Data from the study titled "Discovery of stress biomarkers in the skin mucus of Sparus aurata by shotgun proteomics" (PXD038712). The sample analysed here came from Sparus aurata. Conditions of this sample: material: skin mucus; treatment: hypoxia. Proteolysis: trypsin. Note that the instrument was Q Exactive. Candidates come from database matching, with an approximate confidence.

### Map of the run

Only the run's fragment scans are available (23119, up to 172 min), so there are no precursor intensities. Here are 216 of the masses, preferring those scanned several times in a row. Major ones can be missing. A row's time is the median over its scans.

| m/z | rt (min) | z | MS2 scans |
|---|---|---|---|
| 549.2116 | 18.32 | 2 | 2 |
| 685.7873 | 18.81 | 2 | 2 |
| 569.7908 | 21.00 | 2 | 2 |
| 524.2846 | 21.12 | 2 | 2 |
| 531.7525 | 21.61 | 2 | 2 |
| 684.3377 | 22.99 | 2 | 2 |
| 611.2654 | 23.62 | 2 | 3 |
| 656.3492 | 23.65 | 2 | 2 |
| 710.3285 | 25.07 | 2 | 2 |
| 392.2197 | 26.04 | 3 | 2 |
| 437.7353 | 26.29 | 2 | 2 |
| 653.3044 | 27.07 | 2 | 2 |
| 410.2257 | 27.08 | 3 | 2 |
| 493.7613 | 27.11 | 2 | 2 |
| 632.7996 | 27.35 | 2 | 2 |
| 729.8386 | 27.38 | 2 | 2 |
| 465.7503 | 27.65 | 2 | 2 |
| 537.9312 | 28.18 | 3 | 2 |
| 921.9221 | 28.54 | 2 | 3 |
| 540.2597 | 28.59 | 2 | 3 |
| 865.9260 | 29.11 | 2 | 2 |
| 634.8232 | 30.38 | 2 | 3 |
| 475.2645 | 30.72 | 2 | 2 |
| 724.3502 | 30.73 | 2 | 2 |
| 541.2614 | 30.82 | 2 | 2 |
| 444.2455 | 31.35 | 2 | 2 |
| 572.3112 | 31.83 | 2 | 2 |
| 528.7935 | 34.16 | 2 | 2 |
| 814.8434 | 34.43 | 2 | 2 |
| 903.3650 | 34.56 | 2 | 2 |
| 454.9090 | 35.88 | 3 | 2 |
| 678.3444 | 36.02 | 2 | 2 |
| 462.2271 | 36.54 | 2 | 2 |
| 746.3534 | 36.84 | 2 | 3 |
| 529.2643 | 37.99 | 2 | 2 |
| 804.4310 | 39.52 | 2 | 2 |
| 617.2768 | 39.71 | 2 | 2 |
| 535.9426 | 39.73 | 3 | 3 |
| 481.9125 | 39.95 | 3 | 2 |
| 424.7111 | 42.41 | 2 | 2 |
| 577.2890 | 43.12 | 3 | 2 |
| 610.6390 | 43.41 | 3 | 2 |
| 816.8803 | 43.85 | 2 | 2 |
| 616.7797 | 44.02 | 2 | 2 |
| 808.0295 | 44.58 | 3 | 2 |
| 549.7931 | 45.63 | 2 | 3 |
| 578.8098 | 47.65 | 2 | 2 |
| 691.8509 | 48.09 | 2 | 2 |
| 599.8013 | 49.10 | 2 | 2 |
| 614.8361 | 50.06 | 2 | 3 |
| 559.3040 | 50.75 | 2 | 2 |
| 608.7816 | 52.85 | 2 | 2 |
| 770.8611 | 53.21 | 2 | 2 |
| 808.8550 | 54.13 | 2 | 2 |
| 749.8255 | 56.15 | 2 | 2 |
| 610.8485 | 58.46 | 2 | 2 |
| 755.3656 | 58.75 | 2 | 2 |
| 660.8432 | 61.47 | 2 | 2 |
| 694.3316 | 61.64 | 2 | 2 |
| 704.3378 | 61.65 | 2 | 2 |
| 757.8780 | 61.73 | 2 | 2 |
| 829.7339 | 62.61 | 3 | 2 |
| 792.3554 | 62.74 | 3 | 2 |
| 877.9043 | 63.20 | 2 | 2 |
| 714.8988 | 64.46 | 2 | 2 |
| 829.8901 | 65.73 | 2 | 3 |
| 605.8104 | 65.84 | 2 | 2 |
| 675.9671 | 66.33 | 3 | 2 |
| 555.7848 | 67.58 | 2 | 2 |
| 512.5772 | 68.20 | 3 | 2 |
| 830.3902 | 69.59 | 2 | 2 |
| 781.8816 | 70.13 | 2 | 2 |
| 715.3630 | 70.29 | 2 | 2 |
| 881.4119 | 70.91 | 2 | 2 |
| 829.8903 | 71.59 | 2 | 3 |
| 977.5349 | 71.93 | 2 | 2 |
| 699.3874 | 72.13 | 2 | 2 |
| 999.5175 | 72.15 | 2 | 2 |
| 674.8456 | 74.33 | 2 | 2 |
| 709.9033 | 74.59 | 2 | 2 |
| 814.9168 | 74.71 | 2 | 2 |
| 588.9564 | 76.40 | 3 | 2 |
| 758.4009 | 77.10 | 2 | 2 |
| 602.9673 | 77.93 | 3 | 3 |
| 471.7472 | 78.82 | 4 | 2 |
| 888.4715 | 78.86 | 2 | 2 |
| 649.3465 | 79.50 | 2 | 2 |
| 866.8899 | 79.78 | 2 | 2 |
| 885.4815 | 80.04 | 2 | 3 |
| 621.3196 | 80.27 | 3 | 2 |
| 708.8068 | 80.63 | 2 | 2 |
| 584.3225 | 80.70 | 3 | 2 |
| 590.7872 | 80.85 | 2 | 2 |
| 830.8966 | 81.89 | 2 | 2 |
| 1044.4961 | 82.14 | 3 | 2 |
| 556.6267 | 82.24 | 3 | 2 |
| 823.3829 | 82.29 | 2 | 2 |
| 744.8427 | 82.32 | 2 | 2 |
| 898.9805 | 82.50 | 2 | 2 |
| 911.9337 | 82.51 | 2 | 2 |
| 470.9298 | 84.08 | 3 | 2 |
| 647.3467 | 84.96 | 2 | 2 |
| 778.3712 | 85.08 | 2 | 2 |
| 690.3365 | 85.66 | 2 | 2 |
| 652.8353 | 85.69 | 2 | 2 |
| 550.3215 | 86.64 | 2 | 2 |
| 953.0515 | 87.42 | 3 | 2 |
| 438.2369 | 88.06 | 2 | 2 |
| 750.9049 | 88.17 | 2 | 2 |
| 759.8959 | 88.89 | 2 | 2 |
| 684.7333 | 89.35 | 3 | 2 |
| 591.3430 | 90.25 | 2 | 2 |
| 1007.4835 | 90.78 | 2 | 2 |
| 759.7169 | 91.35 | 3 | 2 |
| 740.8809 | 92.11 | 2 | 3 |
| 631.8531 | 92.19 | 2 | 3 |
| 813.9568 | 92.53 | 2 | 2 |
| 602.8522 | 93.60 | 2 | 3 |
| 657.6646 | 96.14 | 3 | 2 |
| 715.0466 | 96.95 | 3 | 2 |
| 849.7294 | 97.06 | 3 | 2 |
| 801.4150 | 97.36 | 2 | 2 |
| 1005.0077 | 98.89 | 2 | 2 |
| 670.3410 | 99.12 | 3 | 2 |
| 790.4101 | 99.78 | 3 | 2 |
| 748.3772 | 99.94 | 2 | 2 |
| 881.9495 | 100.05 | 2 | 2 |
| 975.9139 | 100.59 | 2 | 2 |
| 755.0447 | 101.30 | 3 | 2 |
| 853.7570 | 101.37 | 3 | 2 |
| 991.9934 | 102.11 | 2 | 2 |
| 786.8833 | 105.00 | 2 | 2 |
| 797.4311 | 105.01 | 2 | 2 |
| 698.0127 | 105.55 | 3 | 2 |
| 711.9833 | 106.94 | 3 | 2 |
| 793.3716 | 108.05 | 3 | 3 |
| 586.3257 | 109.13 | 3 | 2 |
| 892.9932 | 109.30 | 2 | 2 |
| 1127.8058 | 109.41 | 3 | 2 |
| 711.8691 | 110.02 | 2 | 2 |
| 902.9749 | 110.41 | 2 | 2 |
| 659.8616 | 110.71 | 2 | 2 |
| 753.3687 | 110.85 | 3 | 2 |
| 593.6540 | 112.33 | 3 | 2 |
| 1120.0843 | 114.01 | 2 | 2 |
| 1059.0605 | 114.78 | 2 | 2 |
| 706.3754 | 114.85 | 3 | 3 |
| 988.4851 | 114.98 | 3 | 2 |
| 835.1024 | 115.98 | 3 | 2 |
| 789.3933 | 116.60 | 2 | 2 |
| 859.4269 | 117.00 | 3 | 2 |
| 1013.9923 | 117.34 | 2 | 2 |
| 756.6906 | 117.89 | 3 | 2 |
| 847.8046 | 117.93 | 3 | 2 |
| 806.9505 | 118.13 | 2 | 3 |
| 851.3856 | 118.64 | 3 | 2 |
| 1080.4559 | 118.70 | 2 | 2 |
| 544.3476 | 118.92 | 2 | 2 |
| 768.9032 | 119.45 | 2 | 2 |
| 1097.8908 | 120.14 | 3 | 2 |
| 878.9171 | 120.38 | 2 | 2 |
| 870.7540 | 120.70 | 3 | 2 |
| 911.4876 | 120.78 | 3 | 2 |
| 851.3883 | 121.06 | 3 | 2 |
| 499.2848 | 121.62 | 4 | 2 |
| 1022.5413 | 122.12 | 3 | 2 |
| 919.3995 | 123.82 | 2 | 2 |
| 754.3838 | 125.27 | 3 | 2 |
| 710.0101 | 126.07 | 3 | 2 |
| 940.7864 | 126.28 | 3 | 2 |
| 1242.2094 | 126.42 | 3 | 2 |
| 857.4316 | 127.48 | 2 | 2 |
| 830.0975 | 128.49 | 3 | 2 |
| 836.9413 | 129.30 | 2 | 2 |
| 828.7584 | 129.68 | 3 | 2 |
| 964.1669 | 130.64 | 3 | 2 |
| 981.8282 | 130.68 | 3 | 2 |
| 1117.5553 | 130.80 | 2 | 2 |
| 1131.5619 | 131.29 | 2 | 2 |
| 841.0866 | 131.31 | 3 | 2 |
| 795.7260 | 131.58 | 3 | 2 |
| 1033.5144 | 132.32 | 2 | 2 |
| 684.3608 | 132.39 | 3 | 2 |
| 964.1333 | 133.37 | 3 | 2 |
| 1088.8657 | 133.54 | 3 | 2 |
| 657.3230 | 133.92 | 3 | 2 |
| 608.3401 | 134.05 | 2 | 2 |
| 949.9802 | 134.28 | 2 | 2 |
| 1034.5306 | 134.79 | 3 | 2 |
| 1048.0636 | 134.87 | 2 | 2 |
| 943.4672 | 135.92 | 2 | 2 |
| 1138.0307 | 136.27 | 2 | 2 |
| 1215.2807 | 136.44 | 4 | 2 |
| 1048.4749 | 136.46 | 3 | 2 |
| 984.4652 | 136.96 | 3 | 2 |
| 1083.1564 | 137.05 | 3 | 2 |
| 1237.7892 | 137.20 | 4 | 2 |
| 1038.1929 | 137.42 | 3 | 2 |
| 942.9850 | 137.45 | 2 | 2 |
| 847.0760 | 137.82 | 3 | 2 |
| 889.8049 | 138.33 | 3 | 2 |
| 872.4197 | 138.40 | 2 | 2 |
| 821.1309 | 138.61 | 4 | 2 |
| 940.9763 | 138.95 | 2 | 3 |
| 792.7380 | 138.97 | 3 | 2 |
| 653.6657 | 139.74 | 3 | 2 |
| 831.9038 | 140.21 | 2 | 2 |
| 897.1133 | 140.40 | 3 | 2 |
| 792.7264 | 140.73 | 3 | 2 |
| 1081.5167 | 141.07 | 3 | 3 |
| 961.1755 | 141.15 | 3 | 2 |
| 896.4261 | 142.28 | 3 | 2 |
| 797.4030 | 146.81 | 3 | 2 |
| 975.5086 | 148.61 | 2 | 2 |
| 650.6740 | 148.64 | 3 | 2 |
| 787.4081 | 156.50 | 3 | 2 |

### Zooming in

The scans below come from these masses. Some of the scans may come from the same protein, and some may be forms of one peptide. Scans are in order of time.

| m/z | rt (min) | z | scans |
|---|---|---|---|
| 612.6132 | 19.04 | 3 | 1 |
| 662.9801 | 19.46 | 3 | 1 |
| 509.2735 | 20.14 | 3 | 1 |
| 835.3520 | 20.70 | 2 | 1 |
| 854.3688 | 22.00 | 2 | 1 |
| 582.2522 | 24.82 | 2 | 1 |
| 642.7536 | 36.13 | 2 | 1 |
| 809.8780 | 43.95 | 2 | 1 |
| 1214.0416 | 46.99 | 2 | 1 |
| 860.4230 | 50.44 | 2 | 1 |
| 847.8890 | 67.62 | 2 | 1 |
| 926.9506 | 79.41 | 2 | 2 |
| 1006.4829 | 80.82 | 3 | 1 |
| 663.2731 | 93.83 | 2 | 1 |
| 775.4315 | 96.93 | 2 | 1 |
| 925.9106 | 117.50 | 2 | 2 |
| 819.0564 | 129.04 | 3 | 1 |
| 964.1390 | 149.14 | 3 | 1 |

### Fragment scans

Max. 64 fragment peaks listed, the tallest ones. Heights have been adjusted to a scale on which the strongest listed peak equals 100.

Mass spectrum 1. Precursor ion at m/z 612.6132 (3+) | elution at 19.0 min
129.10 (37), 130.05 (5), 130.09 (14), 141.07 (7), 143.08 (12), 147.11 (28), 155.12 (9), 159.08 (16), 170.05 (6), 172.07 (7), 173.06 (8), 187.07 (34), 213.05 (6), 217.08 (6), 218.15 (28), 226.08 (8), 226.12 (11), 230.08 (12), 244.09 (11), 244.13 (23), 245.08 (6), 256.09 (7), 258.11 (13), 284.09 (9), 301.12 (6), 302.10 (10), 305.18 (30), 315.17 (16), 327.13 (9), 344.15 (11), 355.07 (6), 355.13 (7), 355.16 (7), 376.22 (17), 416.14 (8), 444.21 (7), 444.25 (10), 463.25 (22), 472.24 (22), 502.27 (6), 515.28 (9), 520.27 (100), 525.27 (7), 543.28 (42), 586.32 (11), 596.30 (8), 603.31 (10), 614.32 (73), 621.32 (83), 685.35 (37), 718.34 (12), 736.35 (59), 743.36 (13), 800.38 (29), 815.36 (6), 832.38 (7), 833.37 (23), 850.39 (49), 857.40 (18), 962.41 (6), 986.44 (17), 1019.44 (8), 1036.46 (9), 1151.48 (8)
Candidate: KDEVAAADGENDTGSASAK
Estimated confidence: secure
Annotated peaks: y_1 = 147.11, y_2 = 218.15, y_3 = 305.18, y_4 = 376.22, y_5 = 463.25, y_6 = 520.27, y_7 = 621.32, y_8 = 736.35, y_9 = 850.39, y_11 = 1036.46, y_12 = 1151.48, b_2 = 244.13, b_4 = 472.24, b_5 = 543.28, b_6 = 614.32, b_7 = 685.35, b_8 = 800.38, b_9 = 857.40, b_10 = 986.44, y_1-H2O = 129.10, y_1-NH3 = 130.09, y_6-H2O = 502.27, y_7-H2O = 603.31, y_8-H2O = 718.34, y_9-H2O = 832.38, y_9-NH3 = 833.37, y_10-NH3 = 962.41, y_11-NH3 = 1019.44, b_2-H2O = 226.12, b_3-H2O = 355.16, b_5-H2O = 525.27, b_6-H2O = 596.30, a_4 = 444.25, a_5 = 515.28, a_6 = 586.32, int(TG-H2O) = 141.07, int(AA) = 143.08, int(TG) = 159.08, int(DG) = 173.06, int(AD) = 187.07, int(DT) = 217.08, int(EN-H2O) = 226.08, int(ND) = 230.08, int(EN) = 244.09, int(DE) = 245.08, int(AAD) = 258.11, int(DGE-H2O) = 284.09, int(GEN) = 301.12, int(DGE) = 302.10, int(DEV) = 344.15, int(DGEN) = 416.14

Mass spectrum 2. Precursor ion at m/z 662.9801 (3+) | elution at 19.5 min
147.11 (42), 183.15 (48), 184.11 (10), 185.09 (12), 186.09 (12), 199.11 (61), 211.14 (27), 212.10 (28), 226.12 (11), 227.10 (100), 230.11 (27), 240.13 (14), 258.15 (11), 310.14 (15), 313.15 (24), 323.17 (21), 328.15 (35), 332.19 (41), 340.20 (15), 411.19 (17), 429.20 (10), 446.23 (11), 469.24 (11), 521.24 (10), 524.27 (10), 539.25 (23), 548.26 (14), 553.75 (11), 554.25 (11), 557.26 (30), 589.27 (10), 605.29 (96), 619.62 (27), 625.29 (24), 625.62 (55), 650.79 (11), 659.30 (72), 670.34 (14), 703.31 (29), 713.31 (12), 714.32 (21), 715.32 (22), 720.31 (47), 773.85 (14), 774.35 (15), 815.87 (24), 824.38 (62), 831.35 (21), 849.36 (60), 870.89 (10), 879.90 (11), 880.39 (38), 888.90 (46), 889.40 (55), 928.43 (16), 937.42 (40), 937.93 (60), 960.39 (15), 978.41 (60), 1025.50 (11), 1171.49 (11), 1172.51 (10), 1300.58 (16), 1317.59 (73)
Candidate: LPETTQPNKEEN[Deamidated]GSEGQK
Estimated confidence: secure
Annotated peaks: y_1 = 147.11, y_3 = 332.19, y_5 = 548.26, y_6 = 605.29, y_7 = 720.31, y_8 = 849.36, y_9 = 978.41, y_10^2 = 553.75, y_12 = 1317.59, y_12^2 = 659.30, y_14^2 = 773.85, y_15^2 = 824.38, y_16^2 = 888.90, y_17^2 = 937.42, y_17^3 = 625.29, b_2 = 211.14, b_6 = 670.34, y_2-NH3 = 258.15, y_8-H2O = 831.35, y_9-H2O = 960.39, y_12-NH3 = 1300.58, y_12-NH3^2 = 650.79, y_13-H2O^2 = 714.32, y_15-NH3^2 = 815.87, y_16-H2O^2 = 879.90, b_5-H2O = 524.27, a_2 = 183.15, int(PN-CO) = 184.11, int(GQ) = 186.09, int(PE-CO) = 199.11, int(PN) = 212.10, int(QP) = 226.12, int(PE) = 227.10, int(TQ) = 230.11, int(PET-H2O) = 310.14, int(PET) = 328.15, int(PNK) = 340.20, int(PETT) = 429.20, int(PNKE) = 469.24, int(PETTQ) = 557.26, int(PNKEEN[Deamidated]) = 713.31, y_10^2 13C = 554.25, y_14^2 13C = 774.35, y_16^2 13C = 889.40, y_17^2 13C = 937.93

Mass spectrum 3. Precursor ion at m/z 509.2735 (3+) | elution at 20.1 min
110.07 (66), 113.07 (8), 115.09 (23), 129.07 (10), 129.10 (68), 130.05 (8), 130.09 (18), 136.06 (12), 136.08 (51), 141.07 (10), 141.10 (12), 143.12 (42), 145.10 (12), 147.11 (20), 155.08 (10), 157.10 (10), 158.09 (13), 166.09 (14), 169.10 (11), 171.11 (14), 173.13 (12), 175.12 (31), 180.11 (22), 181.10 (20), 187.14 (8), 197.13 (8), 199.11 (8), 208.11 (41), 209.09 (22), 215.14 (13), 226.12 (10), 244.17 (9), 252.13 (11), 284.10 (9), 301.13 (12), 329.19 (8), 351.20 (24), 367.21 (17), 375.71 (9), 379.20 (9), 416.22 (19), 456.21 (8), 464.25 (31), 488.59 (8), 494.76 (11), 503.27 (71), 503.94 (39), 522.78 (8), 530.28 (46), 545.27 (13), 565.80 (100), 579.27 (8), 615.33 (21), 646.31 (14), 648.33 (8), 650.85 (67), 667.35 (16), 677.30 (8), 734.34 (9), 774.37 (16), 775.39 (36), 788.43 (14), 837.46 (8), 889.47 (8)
Candidate: QPAVAAGRPVDTTSR
Estimated confidence: secure
Annotated peaks: y_1 = 175.12, y_4 = 464.25, y_5 = 579.27, y_7 = 775.39, y_9^2 = 494.76, y_10^2 = 530.28, y_11^2 = 565.80, y_12^2 = 615.33, y_13^2 = 650.85, b_2 = 226.12, y_1-NH3 = 158.09, b_2-H2O = 208.11, b_2-NH3 = 209.09, b_4-NH3 = 379.20, b_8-H2O^2 = 367.21, b_9-NH3^2 = 416.22, b_11-H2O^2 = 522.78, b_14-H2O^2 = 667.35, parent-H2O^3 = 503.27, int(AG) = 129.07, int(PA-CO) = 141.10, int(AV-CO) = 143.12, int(PA) = 169.10, int(AV) = 171.11, int(PV) = 197.13

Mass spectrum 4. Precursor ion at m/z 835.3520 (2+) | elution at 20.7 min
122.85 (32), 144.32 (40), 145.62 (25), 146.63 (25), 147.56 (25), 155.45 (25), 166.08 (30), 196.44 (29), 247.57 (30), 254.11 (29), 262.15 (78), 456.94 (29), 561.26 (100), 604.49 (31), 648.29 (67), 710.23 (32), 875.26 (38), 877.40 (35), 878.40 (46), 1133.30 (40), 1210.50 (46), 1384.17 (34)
Candidate: EAASTSDMQTSPSDSR
Estimated confidence: probable
Annotated peaks: y_2 = 262.15, y_5 = 561.26, y_6 = 648.29, y_8 = 877.40, y_11 = 1210.50, b_3-H2O = 254.11

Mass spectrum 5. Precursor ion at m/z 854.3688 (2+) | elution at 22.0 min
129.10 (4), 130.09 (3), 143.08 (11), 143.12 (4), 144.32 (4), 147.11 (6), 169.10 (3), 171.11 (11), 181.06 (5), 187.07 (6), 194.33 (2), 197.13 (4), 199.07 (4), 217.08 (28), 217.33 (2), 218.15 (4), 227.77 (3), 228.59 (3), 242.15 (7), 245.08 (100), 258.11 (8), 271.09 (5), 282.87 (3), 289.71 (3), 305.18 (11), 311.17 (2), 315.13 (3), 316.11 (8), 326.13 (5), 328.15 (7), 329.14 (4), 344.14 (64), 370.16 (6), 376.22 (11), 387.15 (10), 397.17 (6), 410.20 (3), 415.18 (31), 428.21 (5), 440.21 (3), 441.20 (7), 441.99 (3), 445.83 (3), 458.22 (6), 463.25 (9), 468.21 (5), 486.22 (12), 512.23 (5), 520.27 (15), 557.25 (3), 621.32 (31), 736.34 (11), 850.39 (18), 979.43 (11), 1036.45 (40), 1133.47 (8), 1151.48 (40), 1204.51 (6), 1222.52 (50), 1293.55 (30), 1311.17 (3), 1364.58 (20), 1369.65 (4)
Against scan 1, this peptide measures about 128.09 Da lighter. The peaks in common include that scan's y_4, y_5, y_6, y_7, y_8, y_9, y_11 and y_12. Shifted by that mass: that scan's b_4 to 344.14 (b_3 here), b_5 to 415.18 (b_4 here), b_6 to 486.22 (b_5 here), b_7 to 557.25 (b_6 here).
Candidate: DEVAAADGENDTGSASAK
Estimated confidence: secure
Annotated peaks: y_1 = 147.11, y_2 = 218.15, y_3 = 305.18, y_4 = 376.22, y_5 = 463.25, y_6 = 520.27, y_7 = 621.32, y_8 = 736.34, y_9 = 850.39, y_10 = 979.43, y_11 = 1036.45, y_12 = 1151.48, y_13 = 1222.52, y_14 = 1293.55, y_15 = 1364.58, b_2 = 245.08, b_3 = 344.14, b_4 = 415.18, b_5 = 486.22, b_6 = 557.25, y_1-H2O = 129.10, y_1-NH3 = 130.09, y_12-H2O = 1133.47, y_13-H2O = 1204.51, b_3-H2O = 326.13, b_4-H2O = 397.17, b_5-H2O = 468.21, a_2 = 217.08, a_5 = 458.22, int(AA) = 143.08, int(VA-CO) = 143.12, int(VA) = 171.11, int(AD) = 187.07, int(VAA) = 242.15, int(AAD) = 258.11, int(AADG) = 315.13, int(AAAD) = 329.14

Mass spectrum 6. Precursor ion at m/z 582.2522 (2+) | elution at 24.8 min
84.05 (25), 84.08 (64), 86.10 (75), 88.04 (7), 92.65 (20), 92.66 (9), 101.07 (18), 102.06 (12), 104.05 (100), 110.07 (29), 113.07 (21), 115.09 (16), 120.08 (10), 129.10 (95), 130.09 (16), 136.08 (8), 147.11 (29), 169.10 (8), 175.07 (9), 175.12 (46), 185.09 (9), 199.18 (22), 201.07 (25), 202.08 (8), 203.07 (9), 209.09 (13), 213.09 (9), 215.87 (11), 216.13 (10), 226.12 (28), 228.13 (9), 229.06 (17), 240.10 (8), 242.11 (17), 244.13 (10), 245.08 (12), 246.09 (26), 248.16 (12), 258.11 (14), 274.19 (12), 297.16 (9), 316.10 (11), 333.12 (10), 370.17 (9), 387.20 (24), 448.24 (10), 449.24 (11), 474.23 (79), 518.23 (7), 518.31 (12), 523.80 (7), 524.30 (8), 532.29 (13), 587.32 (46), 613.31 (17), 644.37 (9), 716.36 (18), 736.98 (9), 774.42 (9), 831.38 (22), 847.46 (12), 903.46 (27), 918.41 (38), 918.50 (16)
Candidate: MNSDEISPDR
Estimated confidence: secure
Annotated peaks: y_1 = 175.12, y_3 = 387.20, y_4 = 474.23, y_5 = 587.32, y_6 = 716.36, y_7 = 831.38, y_8 = 918.41, b_2 = 246.09, b_3 = 333.12, y_3-NH3 = 370.17, b_2-NH3 = 229.06, b_3-NH3 = 316.10, imm. E-H2O = 84.05, imm. L/I = 86.10, imm. D = 88.04, imm. E = 102.06, imm. M = 104.05

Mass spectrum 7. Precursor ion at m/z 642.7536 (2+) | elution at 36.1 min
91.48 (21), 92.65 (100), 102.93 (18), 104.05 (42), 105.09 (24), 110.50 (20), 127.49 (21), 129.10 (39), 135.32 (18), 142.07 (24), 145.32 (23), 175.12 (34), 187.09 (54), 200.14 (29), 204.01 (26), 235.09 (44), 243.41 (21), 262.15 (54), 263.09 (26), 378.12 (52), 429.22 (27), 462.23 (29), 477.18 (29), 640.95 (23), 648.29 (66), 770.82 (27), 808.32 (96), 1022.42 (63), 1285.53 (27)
Candidate: MMDVC[Carbamidomethyl]GEAESR
Estimated confidence: secure
Annotated peaks: y_1 = 175.12, y_2 = 262.15, y_4 = 462.23, y_6 = 648.29, y_7 = 808.32, y_9 = 1022.42, b_2 = 263.09, b_3 = 378.12, b_4 = 477.18, a_2 = 235.09, imm. M = 104.05

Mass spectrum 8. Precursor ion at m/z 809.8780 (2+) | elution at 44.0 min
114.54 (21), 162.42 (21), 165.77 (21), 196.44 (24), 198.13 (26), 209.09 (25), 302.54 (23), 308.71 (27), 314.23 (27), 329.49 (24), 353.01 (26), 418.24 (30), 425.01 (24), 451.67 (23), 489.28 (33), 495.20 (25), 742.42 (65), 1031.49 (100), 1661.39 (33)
Candidate: SGADSGIC[Carbamidomethyl]EGPVAGSVR
Estimated confidence: probable
Annotated peaks: y_4 = 418.24, y_5 = 489.28, y_8 = 742.42, y_10 = 1031.49

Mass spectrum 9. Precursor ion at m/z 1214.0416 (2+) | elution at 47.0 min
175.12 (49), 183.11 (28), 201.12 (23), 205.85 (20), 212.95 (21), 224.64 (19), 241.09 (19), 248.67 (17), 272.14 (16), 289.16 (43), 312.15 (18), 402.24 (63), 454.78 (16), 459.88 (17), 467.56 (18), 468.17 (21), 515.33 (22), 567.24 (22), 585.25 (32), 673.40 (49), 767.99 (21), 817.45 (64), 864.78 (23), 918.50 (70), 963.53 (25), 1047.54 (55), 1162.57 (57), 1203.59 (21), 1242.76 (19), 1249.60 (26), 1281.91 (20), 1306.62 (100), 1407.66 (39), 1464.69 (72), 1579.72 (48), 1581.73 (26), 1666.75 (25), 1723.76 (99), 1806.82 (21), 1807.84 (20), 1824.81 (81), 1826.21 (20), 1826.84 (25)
Candidate: C[Carbamidomethyl]ERVTEGSDGTGSDGTGSGTLLNR isolated at M+1
Estimated confidence: probable
Annotated peaks: y_1 = 175.12, y_2 = 289.16, y_3 = 402.24, y_4 = 515.33, y_6 = 673.40, y_8 = 817.45, y_9 = 918.50, y_2-NH3 = 272.14

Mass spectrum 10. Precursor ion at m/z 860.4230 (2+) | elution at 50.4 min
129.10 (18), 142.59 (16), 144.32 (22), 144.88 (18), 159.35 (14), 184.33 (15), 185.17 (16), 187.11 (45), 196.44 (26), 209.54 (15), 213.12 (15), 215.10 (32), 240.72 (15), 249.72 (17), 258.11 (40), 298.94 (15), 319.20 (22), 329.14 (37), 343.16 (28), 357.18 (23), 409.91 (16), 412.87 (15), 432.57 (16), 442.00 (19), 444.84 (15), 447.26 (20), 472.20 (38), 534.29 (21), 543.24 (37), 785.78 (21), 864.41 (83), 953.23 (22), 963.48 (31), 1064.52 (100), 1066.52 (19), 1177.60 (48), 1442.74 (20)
Candidate: DVQEALTVSNESQTAK
Estimated confidence: secure
Annotated peaks: y_3 = 319.20, y_4 = 447.26, y_5 = 534.29, y_8 = 864.41, y_9 = 963.48, y_10 = 1064.52, y_11 = 1177.60, b_2 = 215.10, b_3 = 343.16, b_4 = 472.20, b_5 = 543.24, y_1-H2O = 129.10, a_2 = 187.11, int(QE) = 258.11, int(QEA) = 329.14, int(VQE) = 357.18

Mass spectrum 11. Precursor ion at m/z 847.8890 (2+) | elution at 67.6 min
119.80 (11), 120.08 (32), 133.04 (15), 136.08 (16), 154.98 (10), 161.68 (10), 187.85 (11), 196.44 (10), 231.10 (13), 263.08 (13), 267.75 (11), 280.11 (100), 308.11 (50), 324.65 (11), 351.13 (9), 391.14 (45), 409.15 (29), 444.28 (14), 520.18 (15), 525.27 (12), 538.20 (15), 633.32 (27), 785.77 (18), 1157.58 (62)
Candidate: C[Carbamidomethyl]FTEPVDNVDSLNGK
Estimated confidence: probable
Annotated peaks: y_6 = 633.32, y_11 = 1157.58, b_2 = 308.11, b_3 = 409.15, b_4 = 538.20, b_3-H2O = 391.14, b_4-H2O = 520.18, a_1 = 133.04, a_2 = 280.11, int(TE) = 231.10, int(PVDNV) = 525.27, imm. F = 120.08

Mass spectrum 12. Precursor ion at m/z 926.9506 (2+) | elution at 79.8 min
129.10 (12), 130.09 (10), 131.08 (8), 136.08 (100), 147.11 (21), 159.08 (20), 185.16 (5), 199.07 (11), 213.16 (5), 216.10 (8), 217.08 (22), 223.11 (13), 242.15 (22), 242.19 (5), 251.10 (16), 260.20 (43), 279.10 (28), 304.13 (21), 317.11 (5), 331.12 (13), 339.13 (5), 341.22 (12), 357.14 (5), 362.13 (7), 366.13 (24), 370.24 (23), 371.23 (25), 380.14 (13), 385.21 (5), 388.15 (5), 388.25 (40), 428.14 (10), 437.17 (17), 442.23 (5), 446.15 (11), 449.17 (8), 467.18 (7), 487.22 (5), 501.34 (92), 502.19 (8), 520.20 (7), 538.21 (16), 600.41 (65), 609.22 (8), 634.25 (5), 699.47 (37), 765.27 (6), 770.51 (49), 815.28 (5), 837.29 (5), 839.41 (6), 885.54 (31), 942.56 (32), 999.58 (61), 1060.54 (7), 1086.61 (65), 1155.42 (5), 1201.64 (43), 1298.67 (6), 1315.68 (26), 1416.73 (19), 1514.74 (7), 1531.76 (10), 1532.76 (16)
Candidate: ASYDTNDSGGN[Deamidated]AVVLQLK
Estimated confidence: secure
Annotated peaks: y_1 = 147.11, y_2 = 260.20, y_3 = 388.25, y_4 = 501.34, y_5 = 600.41, y_6 = 699.47, y_7 = 770.51, y_8 = 885.54, y_9 = 942.56, y_10 = 999.58, y_11 = 1086.61, y_12 = 1201.64, y_13 = 1315.68, y_14 = 1416.73, y_15 = 1531.76, b_2 = 159.08, b_4 = 437.17, b_5 = 538.21, y_1-H2O = 129.10, y_1-NH3 = 130.09, y_2-H2O = 242.19, y_3-H2O = 370.24, y_3-NH3 = 371.23, y_13-NH3 = 1298.67, y_15-NH3 = 1514.74, b_3-H2O = 304.13, b_5-H2O = 520.20, b_6-H2O = 634.25, b_8-NH3 = 837.29, a_2 = 131.08, int(VL-CO) = 185.16, int(DT-H2O) = 199.07, int(VL) = 213.16, int(TN) = 216.10, int(DT) = 217.08, int(SY-CO) = 223.11, int(LQ) = 242.15, int(SY) = 251.10, int(YD) = 279.10, int(NDS) = 317.11, int(DTN) = 331.12, int(VLQ) = 341.22, int(YDT-H2O) = 362.13, int(SYD) = 366.13, int(YDT) = 380.14, int(N[Deamidated]AVV) = 385.21, int(DTND) = 446.15, int(SYDT) = 467.18, imm. Y = 136.08, y_15 13C = 1532.76

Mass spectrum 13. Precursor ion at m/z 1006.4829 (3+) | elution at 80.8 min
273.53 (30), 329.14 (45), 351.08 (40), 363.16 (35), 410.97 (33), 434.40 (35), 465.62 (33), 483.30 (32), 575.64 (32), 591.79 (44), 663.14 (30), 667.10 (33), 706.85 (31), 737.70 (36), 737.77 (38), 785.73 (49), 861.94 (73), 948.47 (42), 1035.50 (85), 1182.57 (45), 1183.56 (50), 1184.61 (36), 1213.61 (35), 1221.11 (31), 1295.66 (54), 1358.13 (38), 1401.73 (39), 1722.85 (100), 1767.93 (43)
Candidate: TSTGTSGPSRYQ[Deamidated]APGSSVLFSSNLRDDTK
Estimated confidence: uncertain
Annotated peaks: y_8 = 948.47, y_9 = 1035.50, y_10 = 1182.57, y_10^2 = 591.79, y_11 = 1295.66, y_16 = 1722.85, y_16^2 = 861.94, y_22^2 = 1213.61, b_4-H2O = 329.14, b_24-H2O^2 = 1183.56

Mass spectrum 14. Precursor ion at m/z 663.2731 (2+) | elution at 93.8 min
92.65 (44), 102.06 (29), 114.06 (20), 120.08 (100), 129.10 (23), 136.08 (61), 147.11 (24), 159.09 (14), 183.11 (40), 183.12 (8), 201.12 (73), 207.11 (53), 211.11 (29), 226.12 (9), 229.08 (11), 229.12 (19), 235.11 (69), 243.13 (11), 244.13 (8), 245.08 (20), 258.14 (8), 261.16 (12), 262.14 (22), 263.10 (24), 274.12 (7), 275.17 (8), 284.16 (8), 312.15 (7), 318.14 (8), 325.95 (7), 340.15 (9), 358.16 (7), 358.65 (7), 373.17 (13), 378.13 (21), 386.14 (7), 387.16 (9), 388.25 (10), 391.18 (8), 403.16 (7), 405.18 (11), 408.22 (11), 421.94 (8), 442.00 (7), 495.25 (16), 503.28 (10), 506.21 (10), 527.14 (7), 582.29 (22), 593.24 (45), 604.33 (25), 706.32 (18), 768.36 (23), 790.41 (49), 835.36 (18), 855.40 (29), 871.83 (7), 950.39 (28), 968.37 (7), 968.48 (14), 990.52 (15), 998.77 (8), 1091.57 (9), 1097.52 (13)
Candidate: [Acetyl]-ADFDELSDEDK
Estimated confidence: secure
Annotated peaks: y_1 = 147.11, y_2 = 262.14, y_3 = 391.18, y_4 = 506.21, y_5 = 593.24, y_6 = 706.32, y_7 = 835.36, y_8 = 950.39, b_1 = 114.06, b_2 = 229.08, y_1-H2O = 129.10, y_2-H2O = 244.13, y_3-H2O = 373.17, int(DFD) = 378.13, imm. E = 102.06, imm. F = 120.08
Probably co-isolated: EVELSWSSFNK (2+, m/z 663.32): b_2 = 229.12, y_2 = 261.16, b_3 = 358.16, y_3 = 408.22, y_4 = 495.25, y_5 = 582.29, y_6 = 768.36, y_7 = 855.40, y_8 = 968.48, y_9 = 1097.52

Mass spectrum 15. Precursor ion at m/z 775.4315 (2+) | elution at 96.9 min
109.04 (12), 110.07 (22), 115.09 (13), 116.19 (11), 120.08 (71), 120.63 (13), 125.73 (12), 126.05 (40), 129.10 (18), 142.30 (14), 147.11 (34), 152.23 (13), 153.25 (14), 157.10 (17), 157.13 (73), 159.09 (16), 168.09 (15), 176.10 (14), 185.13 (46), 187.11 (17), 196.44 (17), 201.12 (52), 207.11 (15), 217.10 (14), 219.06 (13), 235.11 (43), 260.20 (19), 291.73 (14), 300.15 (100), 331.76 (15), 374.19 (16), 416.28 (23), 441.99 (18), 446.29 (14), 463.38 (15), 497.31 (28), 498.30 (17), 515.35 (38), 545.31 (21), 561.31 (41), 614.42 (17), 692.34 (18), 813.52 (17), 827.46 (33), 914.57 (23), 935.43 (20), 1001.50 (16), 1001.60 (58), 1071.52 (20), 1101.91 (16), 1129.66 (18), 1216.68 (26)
Candidate: FSVSQSTAQVVGVLK
Estimated confidence: secure
Annotated peaks: y_1 = 147.11, y_2 = 260.20, y_4 = 416.28, y_5 = 515.35, y_6 = 614.42, y_8 = 813.52, y_9 = 914.57, y_10 = 1001.60, y_11 = 1129.66, y_12 = 1216.68, b_2 = 235.11, y_1-H2O = 129.10, b_2-H2O = 217.10, a_2 = 207.11, imm. F = 120.08

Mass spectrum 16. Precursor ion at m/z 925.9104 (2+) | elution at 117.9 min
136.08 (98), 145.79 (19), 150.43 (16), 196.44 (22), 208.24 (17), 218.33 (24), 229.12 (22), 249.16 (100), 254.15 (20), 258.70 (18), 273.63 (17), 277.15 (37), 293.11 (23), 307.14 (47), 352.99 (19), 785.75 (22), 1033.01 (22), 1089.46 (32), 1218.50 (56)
Candidate: LYENIEFDLDEYC[Carbamidomethyl]K
Estimated confidence: probable
Annotated peaks: y_2 = 307.14, y_8 = 1089.46, y_9 = 1218.50, b_2 = 277.15, a_2 = 249.16, int(DL) = 229.12, int(YE) = 293.11, imm. Y = 136.08

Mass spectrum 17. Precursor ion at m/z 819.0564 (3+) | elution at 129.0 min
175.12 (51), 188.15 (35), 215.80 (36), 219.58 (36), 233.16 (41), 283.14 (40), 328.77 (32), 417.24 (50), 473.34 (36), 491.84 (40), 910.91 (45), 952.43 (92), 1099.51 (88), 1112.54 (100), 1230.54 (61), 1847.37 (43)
Candidate: LAFEHLETGNIMFYQEDLER
Estimated confidence: probable
Annotated peaks: y_1 = 175.12, y_3 = 417.24, y_7 = 952.43, y_8 = 1099.51, y_9 = 1230.54, b_10 = 1112.54

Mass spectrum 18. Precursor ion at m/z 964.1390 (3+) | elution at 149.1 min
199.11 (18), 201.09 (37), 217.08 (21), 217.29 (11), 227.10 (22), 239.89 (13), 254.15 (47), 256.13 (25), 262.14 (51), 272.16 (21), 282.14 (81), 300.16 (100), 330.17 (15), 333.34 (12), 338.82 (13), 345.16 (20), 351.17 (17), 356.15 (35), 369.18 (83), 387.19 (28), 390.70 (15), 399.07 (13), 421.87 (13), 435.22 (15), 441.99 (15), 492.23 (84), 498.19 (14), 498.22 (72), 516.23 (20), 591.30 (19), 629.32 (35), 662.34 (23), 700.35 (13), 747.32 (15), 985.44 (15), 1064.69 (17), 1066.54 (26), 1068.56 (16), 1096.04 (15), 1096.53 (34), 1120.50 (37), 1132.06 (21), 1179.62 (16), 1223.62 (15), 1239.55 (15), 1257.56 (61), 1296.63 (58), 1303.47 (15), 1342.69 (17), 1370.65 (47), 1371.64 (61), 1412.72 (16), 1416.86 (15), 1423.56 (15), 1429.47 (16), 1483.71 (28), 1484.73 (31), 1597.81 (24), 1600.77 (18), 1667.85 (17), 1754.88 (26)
Candidate: [Acetyl]-ASVSELAC[Carbamidomethyl]IYSALILHDDEVAVTEDK
Estimated confidence: secure
Annotated peaks: y_2 = 262.14, y_4 = 492.23, y_5 = 591.30, y_6 = 662.34, y_10 = 1120.50, y_11 = 1257.56, y_12 = 1370.65, y_15 = 1667.85, y_16 = 1754.88, y_19^2 = 1096.04, b_2 = 201.09, b_3 = 300.16, b_4 = 387.19, b_5 = 516.23, b_6 = 629.32, b_7 = 700.35, y_11-H2O = 1239.55, b_3-H2O = 282.14, b_4-H2O = 369.18, b_5-H2O = 498.22, a_3 = 272.16, int(SE) = 217.08, int(SEL) = 330.17, int(LAC[Carbamidomethyl]) = 345.16, int(IYSA) = 435.22, y_19^2 13C = 1096.53, y_12 13C = 1371.64

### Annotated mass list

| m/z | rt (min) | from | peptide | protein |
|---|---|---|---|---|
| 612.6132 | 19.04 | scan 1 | KDEVAAADGENDTGSASAK | APEX1 |
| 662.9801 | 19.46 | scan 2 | LPETTQPNKEEN[Deamidated]GSEGQK | fam83hb |
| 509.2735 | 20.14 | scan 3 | QPAVAAGRPVDTTSR | DYNC1LI1 |
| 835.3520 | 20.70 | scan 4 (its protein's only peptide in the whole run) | EAASTSDMQTSPSDSR | si:ch73-173p19.1 (rests on one peptide) |
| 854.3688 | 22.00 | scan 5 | DEVAAADGENDTGSASAK | APEX1 |
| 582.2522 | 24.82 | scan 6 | MNSDEISPDR | a variant or close relative of NACHT domain-containing protein (A0A671XH63) |
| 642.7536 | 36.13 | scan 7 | MMDVC[Carbamidomethyl]GEAESR | arhgap17b |
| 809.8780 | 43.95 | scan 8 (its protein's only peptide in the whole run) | SGADSGIC[Carbamidomethyl]EGPVAGSVR | STRADA (rests on one peptide) |
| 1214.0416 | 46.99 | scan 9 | C[Carbamidomethyl]ERVTEGSDGTGSDGTGSGTLLNR isolated at M+1 | a variant or close relative of NACHT domain-containing protein (A0A671XH63) |
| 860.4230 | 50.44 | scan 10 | DVQEALTVSNESQTAK | capza1a |
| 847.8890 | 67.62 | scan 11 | C[Carbamidomethyl]FTEPVDNVDSLNGK | Serine protease (A0A671UFL1) |
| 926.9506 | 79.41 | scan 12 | ASYDTNDSGGN[Deamidated]AVVLQLK | a variant or close relative of Complement C1q-like protein 4 (A0A671VUY3) |
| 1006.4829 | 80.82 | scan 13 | TSTGTSGPSRYQ[Deamidated]APGSSVLFSSNLRDDTK (uncertain) | fam83hb, if the peptide is right |
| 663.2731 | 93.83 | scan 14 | [Acetyl]-ADFDELSDEDK | capza1a |
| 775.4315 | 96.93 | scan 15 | FSVSQSTAQVVGVLK | capza1a |
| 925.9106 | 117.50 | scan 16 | LYENIEFDLDEYC[Carbamidomethyl]K | CNDP2 |
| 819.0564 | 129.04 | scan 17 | LAFEHLETGNIMFYQEDLER | NACHT domain-containing protein (A0A671XH63) |
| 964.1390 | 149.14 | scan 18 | [Acetyl]-ASVSELAC[Carbamidomethyl]IYSALILHDDEVAVTEDK | RPLP1 |

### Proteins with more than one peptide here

- Scans 1 and 5: 2 peptides of DNA-(apurinic or apyrimidinic site) endonuclease (APEX1, A0A671VI81). These scans cover residues 66-84 of its 370 residues.
- Scans 6, 9 and 17: 3 peptides of NACHT domain-containing protein (A0A671XH63) or of its close relatives.
- Scans 10, 14 and 15: 3 peptides of F-actin-capping protein subunit alpha (capza1a, A0A671TI53). These scans cover residues 2-12, 178-192 and 210-225 of its 285 residues.